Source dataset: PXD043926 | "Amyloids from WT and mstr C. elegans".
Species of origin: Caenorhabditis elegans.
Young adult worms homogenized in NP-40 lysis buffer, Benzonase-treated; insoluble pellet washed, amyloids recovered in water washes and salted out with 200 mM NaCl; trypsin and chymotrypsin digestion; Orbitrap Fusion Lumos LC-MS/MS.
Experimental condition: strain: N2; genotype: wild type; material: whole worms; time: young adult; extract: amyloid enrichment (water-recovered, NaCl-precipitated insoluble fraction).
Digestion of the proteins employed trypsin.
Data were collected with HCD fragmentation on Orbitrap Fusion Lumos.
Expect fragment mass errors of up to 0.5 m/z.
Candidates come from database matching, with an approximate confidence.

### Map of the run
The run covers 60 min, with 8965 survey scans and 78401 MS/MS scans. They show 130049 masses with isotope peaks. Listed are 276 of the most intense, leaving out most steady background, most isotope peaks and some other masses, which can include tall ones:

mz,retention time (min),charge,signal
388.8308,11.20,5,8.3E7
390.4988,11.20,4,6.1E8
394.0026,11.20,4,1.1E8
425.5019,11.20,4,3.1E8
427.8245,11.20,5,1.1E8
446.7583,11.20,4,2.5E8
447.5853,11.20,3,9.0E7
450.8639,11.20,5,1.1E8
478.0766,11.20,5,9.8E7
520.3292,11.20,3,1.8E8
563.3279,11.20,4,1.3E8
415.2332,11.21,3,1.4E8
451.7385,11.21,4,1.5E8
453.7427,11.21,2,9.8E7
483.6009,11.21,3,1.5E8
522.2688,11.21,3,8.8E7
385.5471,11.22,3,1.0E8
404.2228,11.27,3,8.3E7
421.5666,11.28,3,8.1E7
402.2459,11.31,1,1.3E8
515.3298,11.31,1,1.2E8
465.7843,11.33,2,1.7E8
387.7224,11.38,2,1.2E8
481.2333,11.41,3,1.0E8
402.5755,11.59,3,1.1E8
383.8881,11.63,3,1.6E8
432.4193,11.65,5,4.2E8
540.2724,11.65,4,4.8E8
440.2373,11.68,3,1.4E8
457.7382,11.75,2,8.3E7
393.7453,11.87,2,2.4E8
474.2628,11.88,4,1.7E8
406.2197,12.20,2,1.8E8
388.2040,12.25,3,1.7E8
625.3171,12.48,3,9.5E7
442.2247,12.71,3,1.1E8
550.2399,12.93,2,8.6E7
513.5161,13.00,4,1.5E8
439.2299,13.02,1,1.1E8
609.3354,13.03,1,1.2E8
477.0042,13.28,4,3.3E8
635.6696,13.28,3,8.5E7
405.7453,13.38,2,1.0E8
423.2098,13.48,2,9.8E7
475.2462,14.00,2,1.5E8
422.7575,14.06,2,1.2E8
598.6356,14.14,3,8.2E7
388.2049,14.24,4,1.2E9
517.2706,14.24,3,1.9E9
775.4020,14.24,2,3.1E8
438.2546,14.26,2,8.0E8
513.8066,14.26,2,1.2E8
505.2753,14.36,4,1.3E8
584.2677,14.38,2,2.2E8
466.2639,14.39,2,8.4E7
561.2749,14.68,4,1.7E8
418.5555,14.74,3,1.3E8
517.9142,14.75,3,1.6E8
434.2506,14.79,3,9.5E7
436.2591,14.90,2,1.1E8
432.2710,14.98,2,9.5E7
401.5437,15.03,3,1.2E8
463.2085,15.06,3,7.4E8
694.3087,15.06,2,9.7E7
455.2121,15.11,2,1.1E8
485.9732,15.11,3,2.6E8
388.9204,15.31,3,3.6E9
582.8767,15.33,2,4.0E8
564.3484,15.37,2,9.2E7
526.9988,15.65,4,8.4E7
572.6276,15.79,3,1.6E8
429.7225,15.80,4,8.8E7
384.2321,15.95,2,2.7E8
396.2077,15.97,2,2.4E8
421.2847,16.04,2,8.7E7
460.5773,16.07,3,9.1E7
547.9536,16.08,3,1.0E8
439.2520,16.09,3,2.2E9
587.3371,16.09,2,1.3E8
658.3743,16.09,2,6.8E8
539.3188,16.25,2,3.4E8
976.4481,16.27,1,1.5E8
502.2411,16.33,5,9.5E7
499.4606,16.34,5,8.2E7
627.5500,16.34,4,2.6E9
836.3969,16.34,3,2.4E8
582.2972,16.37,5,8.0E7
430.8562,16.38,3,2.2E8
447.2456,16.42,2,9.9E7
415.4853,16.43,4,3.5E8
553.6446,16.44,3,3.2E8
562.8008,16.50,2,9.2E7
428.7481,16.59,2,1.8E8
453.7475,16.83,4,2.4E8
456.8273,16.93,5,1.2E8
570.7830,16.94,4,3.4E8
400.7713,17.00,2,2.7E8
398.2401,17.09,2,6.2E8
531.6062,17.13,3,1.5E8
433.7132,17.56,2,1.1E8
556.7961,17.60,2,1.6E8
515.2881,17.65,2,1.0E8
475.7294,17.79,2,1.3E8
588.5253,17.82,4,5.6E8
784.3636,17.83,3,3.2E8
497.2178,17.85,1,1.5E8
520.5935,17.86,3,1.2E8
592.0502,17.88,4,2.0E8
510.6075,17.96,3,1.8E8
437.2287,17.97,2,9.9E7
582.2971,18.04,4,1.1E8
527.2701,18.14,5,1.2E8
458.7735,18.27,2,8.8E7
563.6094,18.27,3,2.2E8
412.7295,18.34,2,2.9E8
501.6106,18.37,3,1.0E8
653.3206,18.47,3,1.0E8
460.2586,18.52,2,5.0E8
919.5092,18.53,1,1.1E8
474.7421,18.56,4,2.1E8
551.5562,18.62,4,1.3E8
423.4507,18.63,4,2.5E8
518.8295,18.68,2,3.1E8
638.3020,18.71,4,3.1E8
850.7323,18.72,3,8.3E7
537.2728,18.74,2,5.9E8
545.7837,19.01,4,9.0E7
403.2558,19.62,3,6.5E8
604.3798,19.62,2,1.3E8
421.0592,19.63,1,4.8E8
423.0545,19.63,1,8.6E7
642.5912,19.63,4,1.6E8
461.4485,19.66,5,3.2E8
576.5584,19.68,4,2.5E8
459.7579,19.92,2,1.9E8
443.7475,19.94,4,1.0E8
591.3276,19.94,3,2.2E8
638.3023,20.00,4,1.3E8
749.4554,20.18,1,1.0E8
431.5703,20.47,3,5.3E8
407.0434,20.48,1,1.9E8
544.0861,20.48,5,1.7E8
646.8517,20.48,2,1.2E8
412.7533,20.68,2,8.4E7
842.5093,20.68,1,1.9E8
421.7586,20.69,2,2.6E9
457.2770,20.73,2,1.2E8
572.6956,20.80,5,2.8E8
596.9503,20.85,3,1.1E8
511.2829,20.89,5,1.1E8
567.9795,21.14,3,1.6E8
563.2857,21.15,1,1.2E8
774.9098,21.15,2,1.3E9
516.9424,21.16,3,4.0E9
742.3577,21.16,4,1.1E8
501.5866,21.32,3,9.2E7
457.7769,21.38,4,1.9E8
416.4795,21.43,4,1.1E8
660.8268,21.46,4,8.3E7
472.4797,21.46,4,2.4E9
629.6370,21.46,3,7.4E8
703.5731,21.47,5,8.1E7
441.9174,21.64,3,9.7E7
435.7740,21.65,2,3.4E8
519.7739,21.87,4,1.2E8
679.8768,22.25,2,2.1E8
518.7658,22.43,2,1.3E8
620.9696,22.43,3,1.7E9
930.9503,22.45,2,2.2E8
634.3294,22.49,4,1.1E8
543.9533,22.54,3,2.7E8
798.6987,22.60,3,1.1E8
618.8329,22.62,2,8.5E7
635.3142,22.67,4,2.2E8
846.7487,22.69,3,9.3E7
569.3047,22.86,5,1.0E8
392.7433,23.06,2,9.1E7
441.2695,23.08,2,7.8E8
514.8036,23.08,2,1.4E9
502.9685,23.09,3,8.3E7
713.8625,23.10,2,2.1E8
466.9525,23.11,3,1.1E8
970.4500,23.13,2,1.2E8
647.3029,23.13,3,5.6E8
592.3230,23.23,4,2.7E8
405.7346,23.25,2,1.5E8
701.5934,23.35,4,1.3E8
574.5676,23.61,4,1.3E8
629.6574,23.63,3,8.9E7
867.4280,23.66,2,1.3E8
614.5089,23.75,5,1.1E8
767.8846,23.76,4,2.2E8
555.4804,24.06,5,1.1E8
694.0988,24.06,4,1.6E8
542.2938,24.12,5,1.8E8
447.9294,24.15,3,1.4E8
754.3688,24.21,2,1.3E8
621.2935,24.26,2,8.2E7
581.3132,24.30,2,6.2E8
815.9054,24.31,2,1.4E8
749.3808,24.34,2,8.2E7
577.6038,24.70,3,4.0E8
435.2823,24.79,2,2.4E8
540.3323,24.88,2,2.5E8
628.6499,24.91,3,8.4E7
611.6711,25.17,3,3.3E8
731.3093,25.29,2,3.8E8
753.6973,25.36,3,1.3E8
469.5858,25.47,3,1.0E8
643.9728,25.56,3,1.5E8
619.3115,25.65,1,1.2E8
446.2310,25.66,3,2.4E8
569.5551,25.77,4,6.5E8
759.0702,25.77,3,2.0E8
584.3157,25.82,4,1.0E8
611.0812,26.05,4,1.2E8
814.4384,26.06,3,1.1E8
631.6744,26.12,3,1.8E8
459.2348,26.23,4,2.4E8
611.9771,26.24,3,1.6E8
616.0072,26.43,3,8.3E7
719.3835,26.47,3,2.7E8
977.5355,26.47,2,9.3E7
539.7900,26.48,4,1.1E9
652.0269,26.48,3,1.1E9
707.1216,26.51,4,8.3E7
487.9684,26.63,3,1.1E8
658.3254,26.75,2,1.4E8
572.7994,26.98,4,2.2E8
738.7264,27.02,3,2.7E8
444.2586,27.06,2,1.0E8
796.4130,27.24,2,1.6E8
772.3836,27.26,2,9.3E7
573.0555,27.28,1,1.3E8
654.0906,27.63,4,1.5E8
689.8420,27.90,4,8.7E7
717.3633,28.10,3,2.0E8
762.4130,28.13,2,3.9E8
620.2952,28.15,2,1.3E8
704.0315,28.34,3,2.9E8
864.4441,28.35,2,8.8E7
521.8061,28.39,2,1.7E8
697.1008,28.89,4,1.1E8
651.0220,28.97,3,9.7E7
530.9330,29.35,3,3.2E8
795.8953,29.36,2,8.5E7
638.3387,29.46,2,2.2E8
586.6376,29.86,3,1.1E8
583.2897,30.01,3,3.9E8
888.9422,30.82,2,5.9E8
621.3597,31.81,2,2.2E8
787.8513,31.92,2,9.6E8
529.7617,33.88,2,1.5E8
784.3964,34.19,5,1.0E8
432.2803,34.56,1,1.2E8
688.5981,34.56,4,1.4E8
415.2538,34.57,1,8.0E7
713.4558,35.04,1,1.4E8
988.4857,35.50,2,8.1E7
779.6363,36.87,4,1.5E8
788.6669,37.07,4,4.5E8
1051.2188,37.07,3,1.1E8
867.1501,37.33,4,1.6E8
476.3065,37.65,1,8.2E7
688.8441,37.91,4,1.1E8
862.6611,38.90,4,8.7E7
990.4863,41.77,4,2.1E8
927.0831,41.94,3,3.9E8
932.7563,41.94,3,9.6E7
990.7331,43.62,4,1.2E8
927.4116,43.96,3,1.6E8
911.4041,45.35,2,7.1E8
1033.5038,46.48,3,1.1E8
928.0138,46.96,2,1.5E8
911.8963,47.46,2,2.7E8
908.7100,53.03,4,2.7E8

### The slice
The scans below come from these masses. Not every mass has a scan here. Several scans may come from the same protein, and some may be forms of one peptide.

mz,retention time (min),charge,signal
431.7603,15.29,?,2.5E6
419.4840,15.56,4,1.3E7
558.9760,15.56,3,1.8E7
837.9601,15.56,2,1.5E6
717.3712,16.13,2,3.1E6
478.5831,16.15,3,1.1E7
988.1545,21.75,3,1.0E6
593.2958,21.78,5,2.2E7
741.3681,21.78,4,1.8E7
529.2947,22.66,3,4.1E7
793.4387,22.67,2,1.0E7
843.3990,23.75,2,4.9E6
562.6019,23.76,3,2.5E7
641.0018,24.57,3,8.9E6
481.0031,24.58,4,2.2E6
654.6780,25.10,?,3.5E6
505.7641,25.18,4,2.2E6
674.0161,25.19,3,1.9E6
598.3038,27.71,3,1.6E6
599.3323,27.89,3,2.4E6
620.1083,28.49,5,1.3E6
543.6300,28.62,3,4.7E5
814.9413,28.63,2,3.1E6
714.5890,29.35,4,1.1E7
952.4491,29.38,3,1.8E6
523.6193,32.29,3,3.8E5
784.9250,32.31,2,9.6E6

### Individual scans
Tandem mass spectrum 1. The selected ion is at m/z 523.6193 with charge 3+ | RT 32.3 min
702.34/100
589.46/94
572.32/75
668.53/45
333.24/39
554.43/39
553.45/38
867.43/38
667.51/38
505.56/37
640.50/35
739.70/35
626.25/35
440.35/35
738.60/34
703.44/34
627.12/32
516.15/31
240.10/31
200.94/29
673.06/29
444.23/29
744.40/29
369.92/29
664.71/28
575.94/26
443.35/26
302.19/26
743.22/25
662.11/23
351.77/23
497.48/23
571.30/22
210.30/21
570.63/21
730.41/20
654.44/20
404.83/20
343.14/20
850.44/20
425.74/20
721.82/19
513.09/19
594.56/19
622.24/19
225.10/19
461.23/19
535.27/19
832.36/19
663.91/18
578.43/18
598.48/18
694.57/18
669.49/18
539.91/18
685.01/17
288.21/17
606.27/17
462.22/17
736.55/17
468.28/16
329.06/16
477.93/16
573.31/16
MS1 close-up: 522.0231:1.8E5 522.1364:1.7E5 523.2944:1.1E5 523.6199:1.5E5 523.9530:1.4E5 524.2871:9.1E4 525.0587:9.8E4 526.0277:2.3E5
Peak labels:
  333.24 y2 +WK
  461.23 y3 +Q
  589.46 y4 +Q
  702.34 y5 +I
  673.06 y11++
  225.10 b2 +[Gln->pyro-Glu]-QI
  440.35 b4 +SK
  553.45 b5 +L
  667.51 b6 +N
  738.60 b7 +A
  369.92 b7++
  867.43 b8 +E
  703.44 y5 M+1
Potential peptides:
  [Gln->pyro-Glu]-QISKLNAEIQQWK - 99%

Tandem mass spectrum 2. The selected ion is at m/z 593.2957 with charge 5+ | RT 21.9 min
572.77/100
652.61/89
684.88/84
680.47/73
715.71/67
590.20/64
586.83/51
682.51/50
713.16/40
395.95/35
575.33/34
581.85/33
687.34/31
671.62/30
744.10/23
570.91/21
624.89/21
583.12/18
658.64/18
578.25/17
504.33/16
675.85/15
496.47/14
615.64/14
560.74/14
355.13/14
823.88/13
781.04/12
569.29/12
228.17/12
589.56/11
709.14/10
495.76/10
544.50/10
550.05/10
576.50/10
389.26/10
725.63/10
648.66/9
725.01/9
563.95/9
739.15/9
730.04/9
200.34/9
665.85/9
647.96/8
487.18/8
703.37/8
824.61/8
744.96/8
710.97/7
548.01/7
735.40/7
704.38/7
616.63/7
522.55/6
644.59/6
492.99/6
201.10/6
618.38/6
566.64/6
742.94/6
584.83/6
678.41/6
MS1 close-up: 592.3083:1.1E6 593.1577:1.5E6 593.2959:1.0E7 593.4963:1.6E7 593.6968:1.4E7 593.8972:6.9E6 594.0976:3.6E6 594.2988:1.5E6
Peak labels:
  389.26 y3 +LTR
  504.33 y4 +D
  575.33 y5 +A
  703.37 y6 +K
  395.95 y7++ +S
  495.76 y9++ +AE
  624.89 y11++ +EE
  682.51 y12++ +D
  739.15 y13++ +L
  581.85 y15+++ +EH
  671.62 y17+++ +LR
  742.94 y19+++ +TI
  781.04 y20+++ +N
  823.88 y21+++ +E
  228.17 b2 +NL
  744.10 b12++
  658.64 b16+++
  576.50 y5 M+1
Potential peptides:
  NLEHENTILREHLDEEAESKADLTR - 99%

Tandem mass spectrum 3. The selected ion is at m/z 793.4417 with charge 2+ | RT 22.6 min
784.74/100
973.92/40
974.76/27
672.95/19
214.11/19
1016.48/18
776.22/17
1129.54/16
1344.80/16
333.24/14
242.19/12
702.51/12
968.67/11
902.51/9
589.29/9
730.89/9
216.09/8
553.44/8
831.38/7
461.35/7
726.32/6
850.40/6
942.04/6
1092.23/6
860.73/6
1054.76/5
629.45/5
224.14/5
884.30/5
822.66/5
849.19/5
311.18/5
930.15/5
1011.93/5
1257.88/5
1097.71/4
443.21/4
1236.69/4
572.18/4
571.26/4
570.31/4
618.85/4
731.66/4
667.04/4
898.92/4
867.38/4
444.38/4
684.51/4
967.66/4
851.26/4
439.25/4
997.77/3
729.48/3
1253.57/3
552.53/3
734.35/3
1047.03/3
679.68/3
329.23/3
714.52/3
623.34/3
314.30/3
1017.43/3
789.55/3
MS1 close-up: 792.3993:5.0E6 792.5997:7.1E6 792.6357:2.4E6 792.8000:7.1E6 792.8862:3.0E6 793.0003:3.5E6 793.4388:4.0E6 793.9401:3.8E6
Relative to scan 1, the neutral mass is about 17.03 Da heavier. Shared peaks include scan 1's y2, y3, y4, y5 and y11++. Shifted by that mass: scan 1's b2 to 242.19, b5 to 570.31.
Peak labels:
  333.24 y2 +WK
  461.35 y3 +Q
  589.29 y4 +Q
  702.51 y5 +I
  831.38 y6 +E
  902.51 y7 +A
  1016.48 y8 +N
  1129.54 y9 +L
  1257.88 y10 +K
  629.45 y10++
  1344.80 y11 +S
  672.95 y11++
  729.48 y12++ +I
  242.19 b2 +QI
  329.23 b3 +S
  570.31 b5 +KL
  997.77 b9
  1253.57 b11 +QQ
  571.26 y4-H2O
  224.14 b2-H2O
  311.18 b3-H2O
  439.25 b4-H2O
  552.53 b5-H2O
  553.44 b5-NH3
  867.38 b8-NH3
  1236.69 b11-NH3
  214.11 a2
  1097.71 a10
  784.74 prec-H2O++
  1017.43 y8 M+1
Potential peptides:
  QISKLNAEIQQWK - 99%

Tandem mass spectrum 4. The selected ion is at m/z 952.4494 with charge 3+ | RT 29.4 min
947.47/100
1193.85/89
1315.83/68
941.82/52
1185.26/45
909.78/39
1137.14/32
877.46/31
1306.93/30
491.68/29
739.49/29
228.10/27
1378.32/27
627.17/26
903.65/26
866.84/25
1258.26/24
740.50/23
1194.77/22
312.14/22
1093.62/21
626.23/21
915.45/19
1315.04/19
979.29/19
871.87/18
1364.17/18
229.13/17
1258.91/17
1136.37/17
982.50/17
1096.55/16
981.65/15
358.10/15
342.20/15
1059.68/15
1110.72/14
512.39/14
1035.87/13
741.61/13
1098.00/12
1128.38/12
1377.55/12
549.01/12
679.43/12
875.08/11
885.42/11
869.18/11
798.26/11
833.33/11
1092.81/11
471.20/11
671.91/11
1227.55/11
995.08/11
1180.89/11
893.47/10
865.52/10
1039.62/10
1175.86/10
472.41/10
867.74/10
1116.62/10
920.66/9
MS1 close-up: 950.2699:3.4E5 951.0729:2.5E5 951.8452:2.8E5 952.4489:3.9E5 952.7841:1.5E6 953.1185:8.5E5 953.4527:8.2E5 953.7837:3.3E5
Peak labels:
  312.14 y2 +HR
  512.39 y4 +SL
  626.23 y5 +N
  739.49 y6 +L
  981.65 y8 +NQ
  1096.55 y9 +D
  549.01 y9++
  1227.55 y10 +M
  1092.81 y18++
  1136.37 y19++ +S
  1315.04 y22++ +NEN
  228.10 b2 +LN
  342.20 b3 +N
  471.20 b4 +E
  995.08 b17++
Potential peptides:
  LNNENSDLNRSLEEMDNQLNSLHR - 99%

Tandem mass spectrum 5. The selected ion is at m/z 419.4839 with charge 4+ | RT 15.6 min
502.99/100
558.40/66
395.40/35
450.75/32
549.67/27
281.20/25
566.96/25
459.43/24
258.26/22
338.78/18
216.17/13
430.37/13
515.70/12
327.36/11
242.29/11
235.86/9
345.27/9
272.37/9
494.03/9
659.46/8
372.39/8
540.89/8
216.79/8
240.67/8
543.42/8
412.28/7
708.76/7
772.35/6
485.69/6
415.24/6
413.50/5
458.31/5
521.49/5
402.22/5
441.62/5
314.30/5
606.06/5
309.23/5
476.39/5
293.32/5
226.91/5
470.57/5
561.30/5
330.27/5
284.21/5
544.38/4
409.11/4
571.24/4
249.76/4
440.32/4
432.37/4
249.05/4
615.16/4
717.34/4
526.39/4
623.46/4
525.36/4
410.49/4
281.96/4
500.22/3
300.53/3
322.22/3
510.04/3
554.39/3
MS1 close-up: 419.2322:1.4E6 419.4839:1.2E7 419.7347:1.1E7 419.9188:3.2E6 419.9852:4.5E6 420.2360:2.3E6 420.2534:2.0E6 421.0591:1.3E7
Peak labels:
  432.37 y3 +TRR
  216.79 y3++
  561.30 y4 +E
  281.20 y4++
  338.78 y5++ +D
  395.40 y6++ +L
  459.43 y7++ +Q
  502.99 y8++ +S
  566.96 y9++ +Q
  623.46 y10++ +L
  242.29 b2 +LK
  430.37 b4 +ST
  272.37 b5++ +L
  659.46 y5-NH3
  494.03 y8-H2O++
Potential peptides:
  LKSTLQSQLDETRR - 99%

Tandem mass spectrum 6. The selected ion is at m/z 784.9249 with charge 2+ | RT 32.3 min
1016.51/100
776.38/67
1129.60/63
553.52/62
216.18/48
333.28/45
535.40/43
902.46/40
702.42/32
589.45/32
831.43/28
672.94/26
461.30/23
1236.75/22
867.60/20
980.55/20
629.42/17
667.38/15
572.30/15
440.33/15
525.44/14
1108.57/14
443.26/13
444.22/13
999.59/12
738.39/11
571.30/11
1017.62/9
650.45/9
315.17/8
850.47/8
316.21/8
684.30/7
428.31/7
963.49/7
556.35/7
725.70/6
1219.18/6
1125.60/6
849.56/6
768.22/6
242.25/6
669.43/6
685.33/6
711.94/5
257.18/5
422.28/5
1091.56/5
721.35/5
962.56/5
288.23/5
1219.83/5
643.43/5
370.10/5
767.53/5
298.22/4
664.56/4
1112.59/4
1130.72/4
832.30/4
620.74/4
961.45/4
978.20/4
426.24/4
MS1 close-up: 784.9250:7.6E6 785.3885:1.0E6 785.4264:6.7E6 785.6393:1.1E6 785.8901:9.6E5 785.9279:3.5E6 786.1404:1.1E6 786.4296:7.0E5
Same neutral mass as scan 1, at another charge and at about the same time. The peaks in common include scan 1's b6, b7, b8, y2, y3, y4, y5 and y11++.
Peak labels:
  333.28 y2 +WK
  461.30 y3 +Q
  589.45 y4 +Q
  702.42 y5 +I
  831.43 y6 +E
  902.46 y7 +A
  1016.51 y8 +N
  1129.60 y9 +L
  629.42 y10++ +K
  672.94 y11++ +S
  440.33 b4
  553.52 b5 +L
  667.38 b6 +N
  738.39 b7 +A
  867.60 b8 +E
  980.55 b9 +I
  1108.57 b10 +Q
  1236.75 b11 +Q
  315.17 y2-H2O
  443.26 y3-H2O
  571.30 y4-H2O
  572.30 y4-NH3
  999.59 y8-NH3
  1112.59 y9-NH3
  556.35 y9-H2O++
  422.28 b4-H2O
  535.40 b5-H2O
  650.45 b6-NH3
  721.35 b7-NH3
  849.56 b8-H2O
  850.47 b8-NH3
  962.56 b9-H2O
  963.49 b9-NH3
  1091.56 b10-NH3
  525.44 a5
  776.38 prec-H2O++
  832.30 y6 M+1
  1017.62 y8 M+1
  1130.72 y9 M+1
Potential peptides:
  [Gln->pyro-Glu]-QISKLNAEIQQWK - 99%

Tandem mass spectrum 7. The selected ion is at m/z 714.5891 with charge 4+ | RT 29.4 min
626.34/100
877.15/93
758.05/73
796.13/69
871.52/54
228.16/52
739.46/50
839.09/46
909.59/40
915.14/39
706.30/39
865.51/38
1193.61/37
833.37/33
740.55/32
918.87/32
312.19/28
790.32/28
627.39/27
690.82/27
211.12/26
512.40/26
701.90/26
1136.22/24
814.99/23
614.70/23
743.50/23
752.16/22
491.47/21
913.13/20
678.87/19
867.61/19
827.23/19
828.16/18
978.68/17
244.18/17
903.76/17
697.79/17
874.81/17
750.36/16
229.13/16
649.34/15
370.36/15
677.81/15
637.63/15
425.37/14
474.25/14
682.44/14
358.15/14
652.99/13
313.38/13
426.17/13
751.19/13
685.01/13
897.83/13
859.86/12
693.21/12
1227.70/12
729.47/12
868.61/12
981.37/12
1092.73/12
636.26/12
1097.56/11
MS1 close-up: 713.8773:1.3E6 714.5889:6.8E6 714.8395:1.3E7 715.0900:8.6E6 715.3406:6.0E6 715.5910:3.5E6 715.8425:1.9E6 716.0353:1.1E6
The same neutral mass as scan 4, at another charge and at about the same time. Shared peaks include that scan's b2, y2, y4, y5, y6, y10, y18++ and y19++.
Peak labels:
  312.19 y2 +HR
  425.37 y3 +L
  512.40 y4 +S
  626.34 y5 +N
  739.46 y6 +L
  370.36 y6++
  867.61 y7 +Q
  491.47 y8++ +N
  1227.70 y10 +MD
  678.87 y11++ +E
  743.50 y12++ +E
  978.68 y16++
  652.99 y16+++
  1092.73 y18++ +DL
  1136.22 y19++ +S
  758.05 y19+++
  796.13 y20+++ +N
  839.09 y21+++ +E
  877.15 y22+++ +N
  915.14 y23+++ +N
  228.16 b2 +LN
  750.36 b13++
  814.99 b14++ +E
  211.12 b2-NH3
  871.52 b15-H2O++
  627.39 y5 M+1
  868.61 y7 M+1
Potential peptides:
  LNNENSDLNRSLEEMDNQLNSLHR - 99%

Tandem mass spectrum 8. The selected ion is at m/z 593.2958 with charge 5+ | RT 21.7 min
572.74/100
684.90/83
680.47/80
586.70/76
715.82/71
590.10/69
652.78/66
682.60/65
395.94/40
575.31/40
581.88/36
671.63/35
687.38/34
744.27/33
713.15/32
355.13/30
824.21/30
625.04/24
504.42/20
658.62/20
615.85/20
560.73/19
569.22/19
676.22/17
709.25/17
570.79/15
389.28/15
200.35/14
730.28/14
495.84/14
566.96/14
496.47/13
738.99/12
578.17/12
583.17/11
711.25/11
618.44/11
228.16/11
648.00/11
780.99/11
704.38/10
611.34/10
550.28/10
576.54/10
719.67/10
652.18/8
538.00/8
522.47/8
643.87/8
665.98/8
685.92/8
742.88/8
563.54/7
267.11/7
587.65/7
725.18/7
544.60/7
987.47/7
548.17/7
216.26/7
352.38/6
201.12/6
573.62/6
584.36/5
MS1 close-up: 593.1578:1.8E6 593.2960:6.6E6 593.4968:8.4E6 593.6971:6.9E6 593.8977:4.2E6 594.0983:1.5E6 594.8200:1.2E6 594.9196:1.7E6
Same precursor as scan 2 and at about the same time. The peaks in common include that scan's y9++, y11++, y12++, y13++, y15+++, y17+++, y19+++ and y20+++.
Peak labels:
  389.28 y3 +LTR
  504.42 y4 +D
  575.31 y5 +A
  352.38 y6++ +K
  395.94 y7++ +S
  495.84 y9++ +AE
  625.04 y11++ +EE
  682.60 y12++ +D
  738.99 y13++ +L
  581.88 y15+++ +EH
  671.63 y17+++ +LR
  742.88 y19+++ +TI
  780.99 y20+++ +N
  228.16 b2 +NL
  744.27 b12++
  987.47 b16++
  658.62 b16+++
  725.18 b18+++ +AE
  709.25 y18+++ or a6
Potential peptides:
  NLEHENTILREHLDEEAESKADLTR - 99%

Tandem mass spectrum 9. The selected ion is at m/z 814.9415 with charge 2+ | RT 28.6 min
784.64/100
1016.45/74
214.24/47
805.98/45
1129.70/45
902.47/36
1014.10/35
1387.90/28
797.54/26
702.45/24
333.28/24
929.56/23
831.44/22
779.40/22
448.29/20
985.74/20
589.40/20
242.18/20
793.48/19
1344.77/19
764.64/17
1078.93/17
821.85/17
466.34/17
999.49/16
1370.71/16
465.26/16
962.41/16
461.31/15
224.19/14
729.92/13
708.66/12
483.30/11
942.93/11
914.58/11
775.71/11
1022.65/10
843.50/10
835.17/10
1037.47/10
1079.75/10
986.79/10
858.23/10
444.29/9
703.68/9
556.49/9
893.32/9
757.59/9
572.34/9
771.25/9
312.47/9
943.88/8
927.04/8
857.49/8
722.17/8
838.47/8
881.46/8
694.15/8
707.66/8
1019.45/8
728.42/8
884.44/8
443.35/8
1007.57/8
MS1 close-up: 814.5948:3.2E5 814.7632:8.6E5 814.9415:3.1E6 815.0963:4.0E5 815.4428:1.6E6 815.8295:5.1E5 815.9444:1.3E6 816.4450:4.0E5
Relative to scan 3, the neutral mass is about 43.00 Da heavier. Shared peaks include that scan's y2, y3, y4, y5, y6, y7, y8 and y9. Shifted by that mass: scan 3's y11 to 1387.90.
Peak labels:
  333.28 y2 +WK
  461.31 y3 +Q
  589.40 y4 +Q
  702.45 y5 +I
  831.44 y6 +E
  902.47 y7 +A
  1016.45 y8 +N
  1129.70 y9 +L
  1387.90 y11 +SK[Carbamyl]
  242.18 b2 +QI
  444.29 y3-NH3
  572.34 y4-NH3
  884.44 y7-H2O
  999.49 y8-NH3
  1370.71 y11-NH3
  224.19 b2-H2O
  483.30 b4-NH3
  1022.65 b9-H2O
  214.24 a2
  805.98 prec-H2O++
Potential peptides:
  QISK[Carbamyl]LNAEIQQWK - 90%

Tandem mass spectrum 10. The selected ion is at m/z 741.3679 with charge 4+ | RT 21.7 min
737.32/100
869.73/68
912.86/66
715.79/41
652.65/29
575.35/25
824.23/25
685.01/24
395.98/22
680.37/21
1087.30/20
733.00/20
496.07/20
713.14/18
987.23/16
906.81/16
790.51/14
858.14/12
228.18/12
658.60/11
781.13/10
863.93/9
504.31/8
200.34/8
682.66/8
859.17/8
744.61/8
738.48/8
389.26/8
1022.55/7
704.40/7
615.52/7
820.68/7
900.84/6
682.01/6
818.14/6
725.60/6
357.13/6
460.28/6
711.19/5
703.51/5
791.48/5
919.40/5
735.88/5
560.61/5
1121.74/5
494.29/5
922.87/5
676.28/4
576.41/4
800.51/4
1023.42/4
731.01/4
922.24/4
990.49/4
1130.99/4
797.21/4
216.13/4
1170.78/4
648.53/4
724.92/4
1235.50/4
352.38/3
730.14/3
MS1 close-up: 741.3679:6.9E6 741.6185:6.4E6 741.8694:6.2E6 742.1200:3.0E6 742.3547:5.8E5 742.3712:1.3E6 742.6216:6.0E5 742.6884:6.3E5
The same neutral mass as scan 8, in a different charge state and at about the same time. The peaks in common include scan 8's b16+++, y3, y4, y5, y6++, y7++, y9++ and y20+++.
Peak labels:
  389.26 y3 +LTR
  504.31 y4 +D
  575.35 y5 +A
  703.51 y6 +K
  352.38 y6++
  790.51 y7 +S
  395.98 y7++
  919.40 y8 +E
  460.28 y8++
  990.49 y9 +A
  496.07 y9++
  1170.78 y20++
  781.13 y20+++
  869.73 y22+++ +HE
  912.86 y23+++ +E
  228.18 b2 +NL
  357.13 b3 +E
  494.29 b4 +H
  737.32 b6 +EN
  800.51 b13++
  858.14 b14++ +D
  987.23 b16++ +EE
  658.60 b16+++
  1022.55 b17++ +A
  1087.30 b18++ +E
  906.81 y23-H2O+++ or y23-NH3+++
  576.41 y5 M+1
  738.48 b6 M+1
Potential peptides:
  NLEHENTILREHLDEEAESKADLTR - 99%

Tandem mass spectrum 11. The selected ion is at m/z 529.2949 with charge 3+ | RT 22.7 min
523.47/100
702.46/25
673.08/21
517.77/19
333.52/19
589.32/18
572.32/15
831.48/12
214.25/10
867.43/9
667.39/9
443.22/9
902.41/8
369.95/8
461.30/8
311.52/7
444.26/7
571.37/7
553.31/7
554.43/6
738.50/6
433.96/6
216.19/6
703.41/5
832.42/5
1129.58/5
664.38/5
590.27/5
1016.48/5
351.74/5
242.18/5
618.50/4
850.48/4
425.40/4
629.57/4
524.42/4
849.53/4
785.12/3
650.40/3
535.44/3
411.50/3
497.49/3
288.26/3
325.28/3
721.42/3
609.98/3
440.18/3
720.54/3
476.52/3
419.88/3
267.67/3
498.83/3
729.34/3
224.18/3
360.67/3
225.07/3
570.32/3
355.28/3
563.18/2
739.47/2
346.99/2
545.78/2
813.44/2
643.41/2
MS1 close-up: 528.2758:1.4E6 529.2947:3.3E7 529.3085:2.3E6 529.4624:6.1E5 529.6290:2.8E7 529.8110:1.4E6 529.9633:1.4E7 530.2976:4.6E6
The same neutral mass as scan 3, in a different charge state and at about the same time. Shared peaks include that scan's y4, y5, y6, y7, y8, y9, y10++ and y11++.
Peak labels:
  461.30 y3 +QWK
  589.32 y4 +Q
  702.46 y5 +I
  351.74 y5++
  831.48 y6 +E
  902.41 y7 +A
  1016.48 y8 +N
  1129.58 y9 +L
  629.57 y10++ +K
  673.08 y11++ +S
  242.18 b2 +QI
  570.32 b5 +SKL
  571.37 y4-H2O
  572.32 y4-NH3
  813.44 y6-H2O
  224.18 b2-H2O
  667.39 b6-NH3
  738.50 b7-NH3
  214.25 a2
  523.47 prec-H2O+++
  590.27 y4 M+1
  703.41 y5 M+1
  739.47 b7-NH3 M+1
  832.42 y6 M+1
Potential peptides:
  QISKLNAEIQQWK - 99%

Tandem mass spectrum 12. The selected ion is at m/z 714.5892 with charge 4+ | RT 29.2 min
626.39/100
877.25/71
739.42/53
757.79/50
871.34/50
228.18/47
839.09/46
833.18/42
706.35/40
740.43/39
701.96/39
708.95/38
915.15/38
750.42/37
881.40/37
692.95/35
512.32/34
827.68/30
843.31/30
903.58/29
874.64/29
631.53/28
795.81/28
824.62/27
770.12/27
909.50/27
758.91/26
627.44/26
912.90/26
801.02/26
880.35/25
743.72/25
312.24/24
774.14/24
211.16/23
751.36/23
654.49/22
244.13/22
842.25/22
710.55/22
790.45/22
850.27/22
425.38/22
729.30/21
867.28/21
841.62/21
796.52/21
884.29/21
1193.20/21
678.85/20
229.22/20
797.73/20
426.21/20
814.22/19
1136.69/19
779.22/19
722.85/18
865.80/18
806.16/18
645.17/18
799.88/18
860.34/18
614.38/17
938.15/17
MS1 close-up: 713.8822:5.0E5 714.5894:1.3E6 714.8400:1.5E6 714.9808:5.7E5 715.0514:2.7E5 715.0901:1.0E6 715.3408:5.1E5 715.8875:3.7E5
Same precursor as scan 7 and at about the same time. The peaks in common include that scan's y4, y5, y6, y11++, y12++, y19+++, y21+++ and y23+++.
Peak labels:
  312.24 y2 +HR
  425.38 y3 +L
  512.32 y4 +S
  626.39 y5 +N
  739.42 y6 +L
  614.38 y10++
  678.85 y11++ +E
  743.72 y12++ +E
  799.88 y13++ +L
  843.31 y14++ +S
  757.79 y19+++
  1193.20 y20++ +N
  839.09 y21+++ +E
  915.15 y23+++ +NN
  228.18 b2 +LN
  750.42 b13++
  880.35 b15++ +EM
  938.15 b16++ +D
  211.16 b2-NH3
  627.44 y5 M+1
Potential peptides:
  LNNENSDLNRSLEEMDNQLNSLHR - 99%

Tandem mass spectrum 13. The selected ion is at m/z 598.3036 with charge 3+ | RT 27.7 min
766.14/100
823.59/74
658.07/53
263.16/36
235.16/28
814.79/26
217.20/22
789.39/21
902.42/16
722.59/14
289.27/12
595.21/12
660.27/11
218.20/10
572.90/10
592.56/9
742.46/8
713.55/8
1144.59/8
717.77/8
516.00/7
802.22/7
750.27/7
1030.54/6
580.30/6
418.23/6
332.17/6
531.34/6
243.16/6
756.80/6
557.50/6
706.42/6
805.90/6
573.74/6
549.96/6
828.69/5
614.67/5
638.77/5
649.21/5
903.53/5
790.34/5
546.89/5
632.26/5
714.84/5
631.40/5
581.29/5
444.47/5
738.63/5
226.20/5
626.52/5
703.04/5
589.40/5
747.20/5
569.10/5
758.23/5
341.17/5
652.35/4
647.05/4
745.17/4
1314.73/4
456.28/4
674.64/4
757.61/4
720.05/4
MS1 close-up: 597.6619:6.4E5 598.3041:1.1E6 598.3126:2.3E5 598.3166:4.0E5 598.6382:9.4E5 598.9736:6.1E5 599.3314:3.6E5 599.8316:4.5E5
Peak labels:
  289.27 y3 +AAK
  418.23 y4 +E
  531.34 y5 +I
  660.27 y6 +E
  789.39 y7 +E
  902.42 y8 +L
  1030.54 y9 +K
  516.00 y9++
  1144.59 y10 +N
  572.90 y10++
  1314.73 y12 +GL
  658.07 y12++
  722.59 y13++ +E
  766.14 y14++ +S
  823.59 y15++ +D
  263.16 b2 +FD
  649.21 b6
  332.17 b3-H2O
  235.16 a2
  592.56 prec-H2O+++
  790.34 y7 M+1
  903.53 y8 M+1
Potential peptides:
  FDSEGLNKLEEIEAAK - 99%

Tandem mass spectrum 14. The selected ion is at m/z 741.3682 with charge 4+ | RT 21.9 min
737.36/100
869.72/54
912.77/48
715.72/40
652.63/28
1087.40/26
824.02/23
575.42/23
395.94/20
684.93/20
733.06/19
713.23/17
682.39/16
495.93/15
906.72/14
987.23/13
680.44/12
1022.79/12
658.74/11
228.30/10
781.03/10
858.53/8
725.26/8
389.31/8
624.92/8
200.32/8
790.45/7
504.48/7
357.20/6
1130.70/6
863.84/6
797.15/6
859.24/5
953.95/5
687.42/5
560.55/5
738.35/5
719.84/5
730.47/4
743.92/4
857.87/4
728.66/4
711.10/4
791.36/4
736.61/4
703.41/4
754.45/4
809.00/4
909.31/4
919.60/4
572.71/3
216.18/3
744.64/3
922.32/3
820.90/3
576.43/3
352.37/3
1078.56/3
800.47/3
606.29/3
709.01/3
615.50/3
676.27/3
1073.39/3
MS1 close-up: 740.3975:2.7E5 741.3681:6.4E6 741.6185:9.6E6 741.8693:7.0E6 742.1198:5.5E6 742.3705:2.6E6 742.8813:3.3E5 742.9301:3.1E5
Same neutral mass as scan 8, at another charge and at about the same time. Recurring here: that scan's b16+++, b18+++, y3, y4, y5, y7++, y9++ and y20+++.
Peak labels:
  389.31 y3 +LTR
  504.48 y4 +D
  575.42 y5 +A
  703.41 y6 +K
  790.45 y7 +S
  395.94 y7++
  919.60 y8 +E
  495.93 y9++ +A
  781.03 y20+++
  824.02 y21+++ +E
  869.72 y22+++ +H
  912.77 y23+++ +E
  228.30 b2 +NL
  357.20 b3 +E
  743.92 b12++
  800.47 b13++ +L
  987.23 b16++ +DEE
  658.74 b16+++
  1022.79 b17++ +A
  1087.40 b18++ +E
  725.26 b18+++
  1130.70 b19++ +S
  906.72 y23-H2O+++
  606.29 b5-NH3
  200.32 a2
  682.39 y12++ or b17+++
  576.43 y5 M+1
  791.36 y7 M+1
Potential peptides:
  NLEHENTILREHLDEEAESKADLTR - 99%

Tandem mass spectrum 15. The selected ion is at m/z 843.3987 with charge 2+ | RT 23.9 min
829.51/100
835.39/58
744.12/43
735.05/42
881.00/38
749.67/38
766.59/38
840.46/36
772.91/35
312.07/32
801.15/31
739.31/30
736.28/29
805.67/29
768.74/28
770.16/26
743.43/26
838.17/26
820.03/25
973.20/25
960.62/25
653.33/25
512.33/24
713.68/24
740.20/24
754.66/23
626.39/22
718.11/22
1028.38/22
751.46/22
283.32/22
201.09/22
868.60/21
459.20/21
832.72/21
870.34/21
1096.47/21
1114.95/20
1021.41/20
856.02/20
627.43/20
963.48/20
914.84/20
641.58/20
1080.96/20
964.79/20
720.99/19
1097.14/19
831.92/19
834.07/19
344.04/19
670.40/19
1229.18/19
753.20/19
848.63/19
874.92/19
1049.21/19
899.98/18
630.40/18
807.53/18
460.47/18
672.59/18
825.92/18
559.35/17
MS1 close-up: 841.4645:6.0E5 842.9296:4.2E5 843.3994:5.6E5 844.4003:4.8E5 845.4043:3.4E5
Relative to scan 4, this peptide measures about 1169.54 Da lighter. The peaks in common include scan 4's y2, y4, y5, y6 and y9.
Peak labels:
  312.07 y2 +HR
  512.33 y4 +SL
  626.39 y5 +N
  739.31 y6 +L
  1096.47 y9 +DNQ
  743.43 y12++ +EEM
  201.09 b2 +SL
  459.20 b4 +EE
  963.48 y8-H2O
  801.15 b7-H2O
Potential peptides:
  SLEEMDNQLNSLHR - 98%

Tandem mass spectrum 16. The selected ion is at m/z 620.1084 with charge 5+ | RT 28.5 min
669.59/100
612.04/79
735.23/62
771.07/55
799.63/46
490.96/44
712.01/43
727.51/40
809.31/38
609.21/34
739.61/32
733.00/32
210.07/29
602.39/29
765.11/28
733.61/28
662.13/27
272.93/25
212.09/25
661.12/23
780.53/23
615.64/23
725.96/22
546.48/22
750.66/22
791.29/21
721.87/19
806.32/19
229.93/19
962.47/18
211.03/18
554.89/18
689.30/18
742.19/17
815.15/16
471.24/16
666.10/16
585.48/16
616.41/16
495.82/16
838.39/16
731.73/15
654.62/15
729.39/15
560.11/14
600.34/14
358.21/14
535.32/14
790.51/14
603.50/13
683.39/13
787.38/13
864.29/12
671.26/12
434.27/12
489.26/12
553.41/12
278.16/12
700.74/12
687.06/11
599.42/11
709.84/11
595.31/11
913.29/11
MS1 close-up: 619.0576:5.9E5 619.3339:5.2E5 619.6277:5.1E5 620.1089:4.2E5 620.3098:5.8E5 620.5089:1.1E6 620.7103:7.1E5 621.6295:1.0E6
Against scan 12, this peptide measures about 241.18 Da heavier. Recurring here: that scan's b13++. Shifted by that mass, divided by the ion's charge: that scan's y2 to 553.41 (y4 here), y10++ to 735.23 (y12++ here), y11++ to 799.63 (y13++ here), y12++ to 864.29 (y14++ here).
Peak labels:
  553.41 y4
  490.96 y8++
  612.04 y10++ +NQ
  669.59 y11++ +D
  735.23 y12++ +M
  799.63 y13++ +E
  864.29 y14++ +E
  733.00 y18+++
  771.07 y19+++ +L
  809.31 y20+++ +D
  471.24 b4
  787.38 b7 +NSD
  750.66 b13++
  815.15 b14++ +E
  535.32 y4-H2O
  210.07 b2-H2O
Potential peptides:
  LNNENSDLNRSLEEMDNQLNSLHRLK - 99%

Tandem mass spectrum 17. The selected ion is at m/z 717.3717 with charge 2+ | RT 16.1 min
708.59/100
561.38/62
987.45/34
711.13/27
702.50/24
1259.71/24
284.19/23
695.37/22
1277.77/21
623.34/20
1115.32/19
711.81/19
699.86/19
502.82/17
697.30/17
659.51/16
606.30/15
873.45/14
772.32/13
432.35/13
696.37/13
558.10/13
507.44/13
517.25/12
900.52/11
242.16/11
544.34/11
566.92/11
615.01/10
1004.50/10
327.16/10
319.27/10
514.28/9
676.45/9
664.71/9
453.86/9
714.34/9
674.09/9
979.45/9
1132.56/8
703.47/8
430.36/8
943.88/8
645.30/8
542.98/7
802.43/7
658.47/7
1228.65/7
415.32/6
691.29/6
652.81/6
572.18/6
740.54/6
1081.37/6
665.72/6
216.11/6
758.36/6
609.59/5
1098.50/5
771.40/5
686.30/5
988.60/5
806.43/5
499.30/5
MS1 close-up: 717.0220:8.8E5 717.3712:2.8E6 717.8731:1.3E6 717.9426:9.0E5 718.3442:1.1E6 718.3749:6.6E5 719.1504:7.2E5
Compared with scan 5, the neutral mass is about 241.18 Da lighter. Recurring here: that scan's y3, y4, y8++, y9++ and y10++.
Peak labels:
  432.35 y3 +TRR
  561.38 y4 +E
  676.45 y5 +D
  1004.50 y8 +SQL
  502.82 y8++
  1132.56 y9 +Q
  566.92 y9++
  623.34 y10++ +L
  674.09 y11++ +T
  430.36 b4
  517.25 b5 +S
  645.30 b6 +Q
  758.36 b7 +L
  873.45 b8 +D
  1259.71 b11 +ETR
  415.32 y3-NH3
  544.34 y4-NH3
  658.47 y5-H2O
  771.40 y6-H2O
  900.52 y7-NH3
  987.45 y8-NH3
  1228.65 y10-NH3
  284.19 b3-H2O
  499.30 b5-H2O
  740.54 b7-H2O
  708.59 prec-H2O++
  988.60 y8-NH3 M+1
Potential peptides:
  STLQSQLDETRR - 99%

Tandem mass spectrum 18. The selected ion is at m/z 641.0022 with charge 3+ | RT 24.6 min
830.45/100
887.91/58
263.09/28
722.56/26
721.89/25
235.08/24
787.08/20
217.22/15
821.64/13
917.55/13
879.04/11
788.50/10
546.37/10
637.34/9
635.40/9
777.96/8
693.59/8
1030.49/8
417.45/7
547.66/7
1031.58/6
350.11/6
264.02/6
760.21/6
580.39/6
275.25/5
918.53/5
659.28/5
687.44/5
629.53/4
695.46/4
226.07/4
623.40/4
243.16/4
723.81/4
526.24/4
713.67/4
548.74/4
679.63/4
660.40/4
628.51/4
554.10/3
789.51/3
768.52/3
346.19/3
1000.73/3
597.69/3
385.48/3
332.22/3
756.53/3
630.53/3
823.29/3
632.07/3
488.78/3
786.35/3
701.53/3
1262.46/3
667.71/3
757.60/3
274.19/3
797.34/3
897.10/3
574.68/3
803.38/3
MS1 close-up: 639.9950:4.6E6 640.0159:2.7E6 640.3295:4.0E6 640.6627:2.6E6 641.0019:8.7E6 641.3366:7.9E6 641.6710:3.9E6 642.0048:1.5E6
Relative to scan 13, the neutral mass is about 128.10 Da heavier. Shared peaks include that scan's b2. Moved by the same mass: that scan's y3 to 417.45 (y4 here), y4 to 546.37 (y5 here), y6 to 788.50 (y7 here), y7 to 917.55 (y8 here), y8 to 1030.49 (y9 here).
Peak labels:
  275.25 y2 +KK
  346.19 y3 +A
  417.45 y4 +A
  546.37 y5 +E
  788.50 y7 +EI
  917.55 y8 +E
  1030.49 y9 +L
  637.34 y11++ +NK
  693.59 y12++ +L
  721.89 y13++ +G
  830.45 y15++ +SE
  263.09 b2 +FD
  350.11 b3 +S
  632.07 b11++
  332.22 b3-H2O
  235.08 a2
  887.91 b16++ or y16++
  635.40 prec-H2O+++
  789.51 y7 M+1
  918.53 y8 M+1
  1031.58 y9 M+1
Potential peptides:
  FDSEGLNKLEEIEAAKK - 99%

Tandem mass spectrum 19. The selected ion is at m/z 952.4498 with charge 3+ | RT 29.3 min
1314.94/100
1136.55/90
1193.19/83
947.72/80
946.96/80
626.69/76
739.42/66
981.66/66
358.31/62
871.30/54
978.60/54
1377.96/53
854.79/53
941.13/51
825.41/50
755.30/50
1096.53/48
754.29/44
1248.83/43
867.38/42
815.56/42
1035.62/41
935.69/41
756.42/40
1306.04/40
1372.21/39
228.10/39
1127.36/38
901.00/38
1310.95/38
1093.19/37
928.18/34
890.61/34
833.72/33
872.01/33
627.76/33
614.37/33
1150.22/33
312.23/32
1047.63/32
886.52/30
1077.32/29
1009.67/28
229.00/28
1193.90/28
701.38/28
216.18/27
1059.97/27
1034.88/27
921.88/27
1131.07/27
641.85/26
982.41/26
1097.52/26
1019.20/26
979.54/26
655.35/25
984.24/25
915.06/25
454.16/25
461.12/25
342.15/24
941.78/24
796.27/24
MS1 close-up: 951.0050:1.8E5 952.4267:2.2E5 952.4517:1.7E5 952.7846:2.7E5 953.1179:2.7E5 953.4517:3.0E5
Same neutral mass as scan 12, at another charge and at about the same time. Shared peaks include that scan's b2, y2, y6, y20++ and y23+++.
Peak labels:
  312.23 y2 +HR
  739.42 y6
  867.38 y7 +Q
  981.66 y8 +N
  1096.53 y9 +D
  921.88 y15++
  978.60 y16++ +N
  1034.88 y17++ +L
  1193.19 y20++ +NSD
  1314.94 y22++ +NE
  915.06 y23+++ +N
  228.10 b2 +LN
  342.15 b3 +N
  454.16 b4-NH3
  655.35 b6-NH3
  1097.52 y9 M+1
Potential peptides:
  LNNENSDLNRSLEEMDNQLNSLHR - 99%

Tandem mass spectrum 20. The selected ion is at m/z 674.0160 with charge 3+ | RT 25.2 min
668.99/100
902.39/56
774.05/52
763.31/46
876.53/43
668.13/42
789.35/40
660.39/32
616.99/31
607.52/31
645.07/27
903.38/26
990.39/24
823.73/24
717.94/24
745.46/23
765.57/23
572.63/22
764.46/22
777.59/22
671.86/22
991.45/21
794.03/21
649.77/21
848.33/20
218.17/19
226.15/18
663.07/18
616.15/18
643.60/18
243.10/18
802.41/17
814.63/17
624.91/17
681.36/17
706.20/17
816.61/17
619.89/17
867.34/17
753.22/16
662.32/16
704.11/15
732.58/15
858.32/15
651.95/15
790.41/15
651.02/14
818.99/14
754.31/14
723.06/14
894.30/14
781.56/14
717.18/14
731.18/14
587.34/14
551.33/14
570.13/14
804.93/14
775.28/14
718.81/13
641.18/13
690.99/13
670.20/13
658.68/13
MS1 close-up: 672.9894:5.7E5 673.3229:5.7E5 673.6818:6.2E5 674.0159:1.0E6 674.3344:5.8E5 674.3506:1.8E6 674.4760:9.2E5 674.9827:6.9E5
Relative to scan 13, this peptide measures about 227.14 Da heavier. Shared peaks include that scan's y6, y7 and y8. Moved by the same mass: scan 13's b6 to 876.53 (b8 here).
Peak labels:
  218.17 y2 +AK
  660.39 y6
  789.35 y7 +E
  902.39 y8 +L
  706.20 b6
  763.31 b7 +G
  876.53 b8 +L
  990.39 b9 +N
  745.46 b13++
  607.52 b11-H2O++
  668.13 prec-H2O+++
  764.46 b7 M+1
  790.41 y7 M+1
  903.38 y8 M+1
Potential peptides:
  ARFDSEGLNKLEEIEAAK - 99%

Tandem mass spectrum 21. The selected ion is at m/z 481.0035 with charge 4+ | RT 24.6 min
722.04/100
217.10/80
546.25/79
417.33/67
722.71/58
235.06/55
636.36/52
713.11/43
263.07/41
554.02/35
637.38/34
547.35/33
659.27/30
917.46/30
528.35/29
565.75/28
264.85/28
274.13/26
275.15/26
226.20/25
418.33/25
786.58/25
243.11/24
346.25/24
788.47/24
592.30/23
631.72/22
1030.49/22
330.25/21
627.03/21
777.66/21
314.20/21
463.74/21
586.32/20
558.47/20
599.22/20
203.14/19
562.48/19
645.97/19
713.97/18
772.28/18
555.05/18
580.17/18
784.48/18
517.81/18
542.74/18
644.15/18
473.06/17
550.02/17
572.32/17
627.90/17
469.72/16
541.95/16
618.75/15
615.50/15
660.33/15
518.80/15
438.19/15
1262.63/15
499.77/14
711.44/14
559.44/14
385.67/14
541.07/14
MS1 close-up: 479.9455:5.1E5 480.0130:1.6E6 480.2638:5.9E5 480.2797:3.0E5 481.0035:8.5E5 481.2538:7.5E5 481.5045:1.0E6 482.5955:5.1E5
Same neutral mass as scan 18, in a different charge state and at about the same time. Shared peaks include scan 18's b11++, y2, y3, y4, y5, y8, y9 and y13++.
Peak labels:
  275.15 y2 +KK
  346.25 y3 +A
  417.33 y4 +A
  546.25 y5 +E
  659.27 y6 +I
  330.25 y6++
  917.46 y8 +EE
  1030.49 y9 +L
  722.04 y13++
  786.58 y14++ +E
  554.02 y15+++ +S
  263.07 b2 +FD
  1262.63 b11
  631.72 b11++
  558.47 b10-H2O++
  235.06 a2
  592.30 b16+++ or y16+++
  788.47 y7 or b14++
  418.33 y4 M+1
  547.35 y5 M+1
  660.33 y6 M+1
Potential peptides:
  FDSEGLNKLEEIEAAKK - 99%

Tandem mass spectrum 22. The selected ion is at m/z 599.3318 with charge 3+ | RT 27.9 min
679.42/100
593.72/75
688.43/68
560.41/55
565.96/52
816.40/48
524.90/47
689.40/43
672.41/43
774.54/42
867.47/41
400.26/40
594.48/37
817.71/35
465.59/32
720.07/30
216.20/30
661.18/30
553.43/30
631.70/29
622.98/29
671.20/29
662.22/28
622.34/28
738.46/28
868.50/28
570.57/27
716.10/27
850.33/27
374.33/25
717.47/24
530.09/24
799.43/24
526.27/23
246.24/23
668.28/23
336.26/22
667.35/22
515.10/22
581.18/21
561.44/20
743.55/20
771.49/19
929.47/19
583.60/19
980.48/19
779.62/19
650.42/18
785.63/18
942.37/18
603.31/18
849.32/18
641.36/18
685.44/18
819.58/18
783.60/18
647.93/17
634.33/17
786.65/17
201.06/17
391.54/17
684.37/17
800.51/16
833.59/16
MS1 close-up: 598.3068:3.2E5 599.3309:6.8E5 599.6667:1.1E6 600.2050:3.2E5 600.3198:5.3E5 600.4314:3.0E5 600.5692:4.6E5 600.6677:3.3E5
Compared with scan 1, this peptide measures about 227.14 Da heavier. Recurring here: scan 1's b5, b6, b7 and b8. Shifted by that mass: scan 1's y2 to 560.41 (y4 here), y3 to 688.43 (y5 here), y4 to 816.40 (y6 here), y5 to 929.47 (y7 here).
Peak labels:
  246.24 y2 +AR
  374.33 y3 +K
  560.41 y4 +W
  688.43 y5 +Q
  816.40 y6 +Q
  929.47 y7 +I
  465.59 y7++
  530.09 y8++ +E
  622.34 y10++ +NA
  524.90 y13+++ +SKL
  553.43 b5
  667.35 b6 +N
  738.46 b7 +A
  867.47 b8 +E
  980.48 b9 +I
  799.43 y6-NH3
  650.42 b6-NH3
  593.72 prec-H2O+++
  561.44 y4 M+1
  868.50 b8 M+1
Potential peptides:
  [Gln->pyro-Glu]-QISKLNAEIQQWKAR - 99%

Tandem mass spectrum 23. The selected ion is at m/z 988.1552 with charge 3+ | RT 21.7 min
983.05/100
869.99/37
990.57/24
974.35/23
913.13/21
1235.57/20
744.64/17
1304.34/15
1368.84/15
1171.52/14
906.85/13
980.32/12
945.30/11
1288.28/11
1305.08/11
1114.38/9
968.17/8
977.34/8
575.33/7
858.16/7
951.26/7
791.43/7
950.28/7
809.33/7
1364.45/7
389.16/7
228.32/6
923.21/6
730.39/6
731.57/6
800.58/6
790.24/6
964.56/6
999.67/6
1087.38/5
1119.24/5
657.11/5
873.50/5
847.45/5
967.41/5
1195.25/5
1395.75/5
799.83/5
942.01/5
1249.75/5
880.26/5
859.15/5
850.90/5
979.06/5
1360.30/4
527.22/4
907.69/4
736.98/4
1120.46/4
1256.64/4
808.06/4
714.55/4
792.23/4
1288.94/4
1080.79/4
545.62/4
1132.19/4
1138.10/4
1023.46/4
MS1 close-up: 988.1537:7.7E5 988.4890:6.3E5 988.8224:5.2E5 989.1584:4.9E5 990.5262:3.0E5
Same neutral mass as scan 14, in a different charge state and at about the same time. The peaks in common include that scan's b2, b13++, y3 and y5.
Peak labels:
  389.16 y3 +LTR
  575.33 y5 +AD
  990.57 y9
  1235.57 y21++
  228.32 b2 +NL
  800.58 b13++
  858.16 b14++ +D
  906.85 y23-H2O+++ or y23-NH3+++
Potential peptides:
  NLEHENTILREHLDEEAESKADLTR - 99%

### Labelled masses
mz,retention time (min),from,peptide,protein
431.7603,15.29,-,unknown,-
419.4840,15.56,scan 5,LKSTLQSQLDETRR,myo-3
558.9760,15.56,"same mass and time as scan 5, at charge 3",LKSTLQSQLDETRR,myo-3
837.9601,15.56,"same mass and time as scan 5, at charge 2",LKSTLQSQLDETRR,myo-3
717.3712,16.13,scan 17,STLQSQLDETRR,myo-3
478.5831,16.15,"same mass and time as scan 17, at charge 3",STLQSQLDETRR,myo-3
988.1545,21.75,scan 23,NLEHENTILREHLDEEAESKADLTR,myo-3
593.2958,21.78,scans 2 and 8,NLEHENTILREHLDEEAESKADLTR,myo-3
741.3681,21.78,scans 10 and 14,NLEHENTILREHLDEEAESKADLTR,myo-3
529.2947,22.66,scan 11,QISKLNAEIQQWK,myo-3
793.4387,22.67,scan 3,QISKLNAEIQQWK,myo-3
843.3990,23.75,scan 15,SLEEMDNQLNSLHR,myo-3
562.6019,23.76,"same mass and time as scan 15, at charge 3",SLEEMDNQLNSLHR,myo-3
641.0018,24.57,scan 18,FDSEGLNKLEEIEAAKK,myo-3
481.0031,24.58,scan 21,FDSEGLNKLEEIEAAKK,myo-3
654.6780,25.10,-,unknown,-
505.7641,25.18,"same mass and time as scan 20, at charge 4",ARFDSEGLNKLEEIEAAK,myo-3
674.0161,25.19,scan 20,ARFDSEGLNKLEEIEAAK,myo-3
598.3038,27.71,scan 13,FDSEGLNKLEEIEAAK,myo-3
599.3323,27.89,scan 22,[Gln->pyro-Glu]-QISKLNAEIQQWKAR,myo-3
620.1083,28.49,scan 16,LNNENSDLNRSLEEMDNQLNSLHRLK,myo-3
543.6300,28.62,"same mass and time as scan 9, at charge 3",QISK[Carbamyl]LNAEIQQWK,myo-3
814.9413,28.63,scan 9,QISK[Carbamyl]LNAEIQQWK,myo-3
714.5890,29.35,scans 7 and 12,LNNENSDLNRSLEEMDNQLNSLHR,myo-3
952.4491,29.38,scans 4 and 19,LNNENSDLNRSLEEMDNQLNSLHR,myo-3
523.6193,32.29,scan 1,[Gln->pyro-Glu]-QISKLNAEIQQWK,myo-3
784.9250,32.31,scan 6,[Gln->pyro-Glu]-QISKLNAEIQQWK,myo-3

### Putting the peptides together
- Scans 1, 2, 3, 4, 5, 6, 7, 8, 9, 10, 11, 12, 13, 14, 15, 16, 17, 18, 19, 20, 21, 22 and 23: 11 peptides of Myosin-3 (myo-3, P12844). These scans cover residues 1293-1330 and 1348-1404 of its 1969 residues.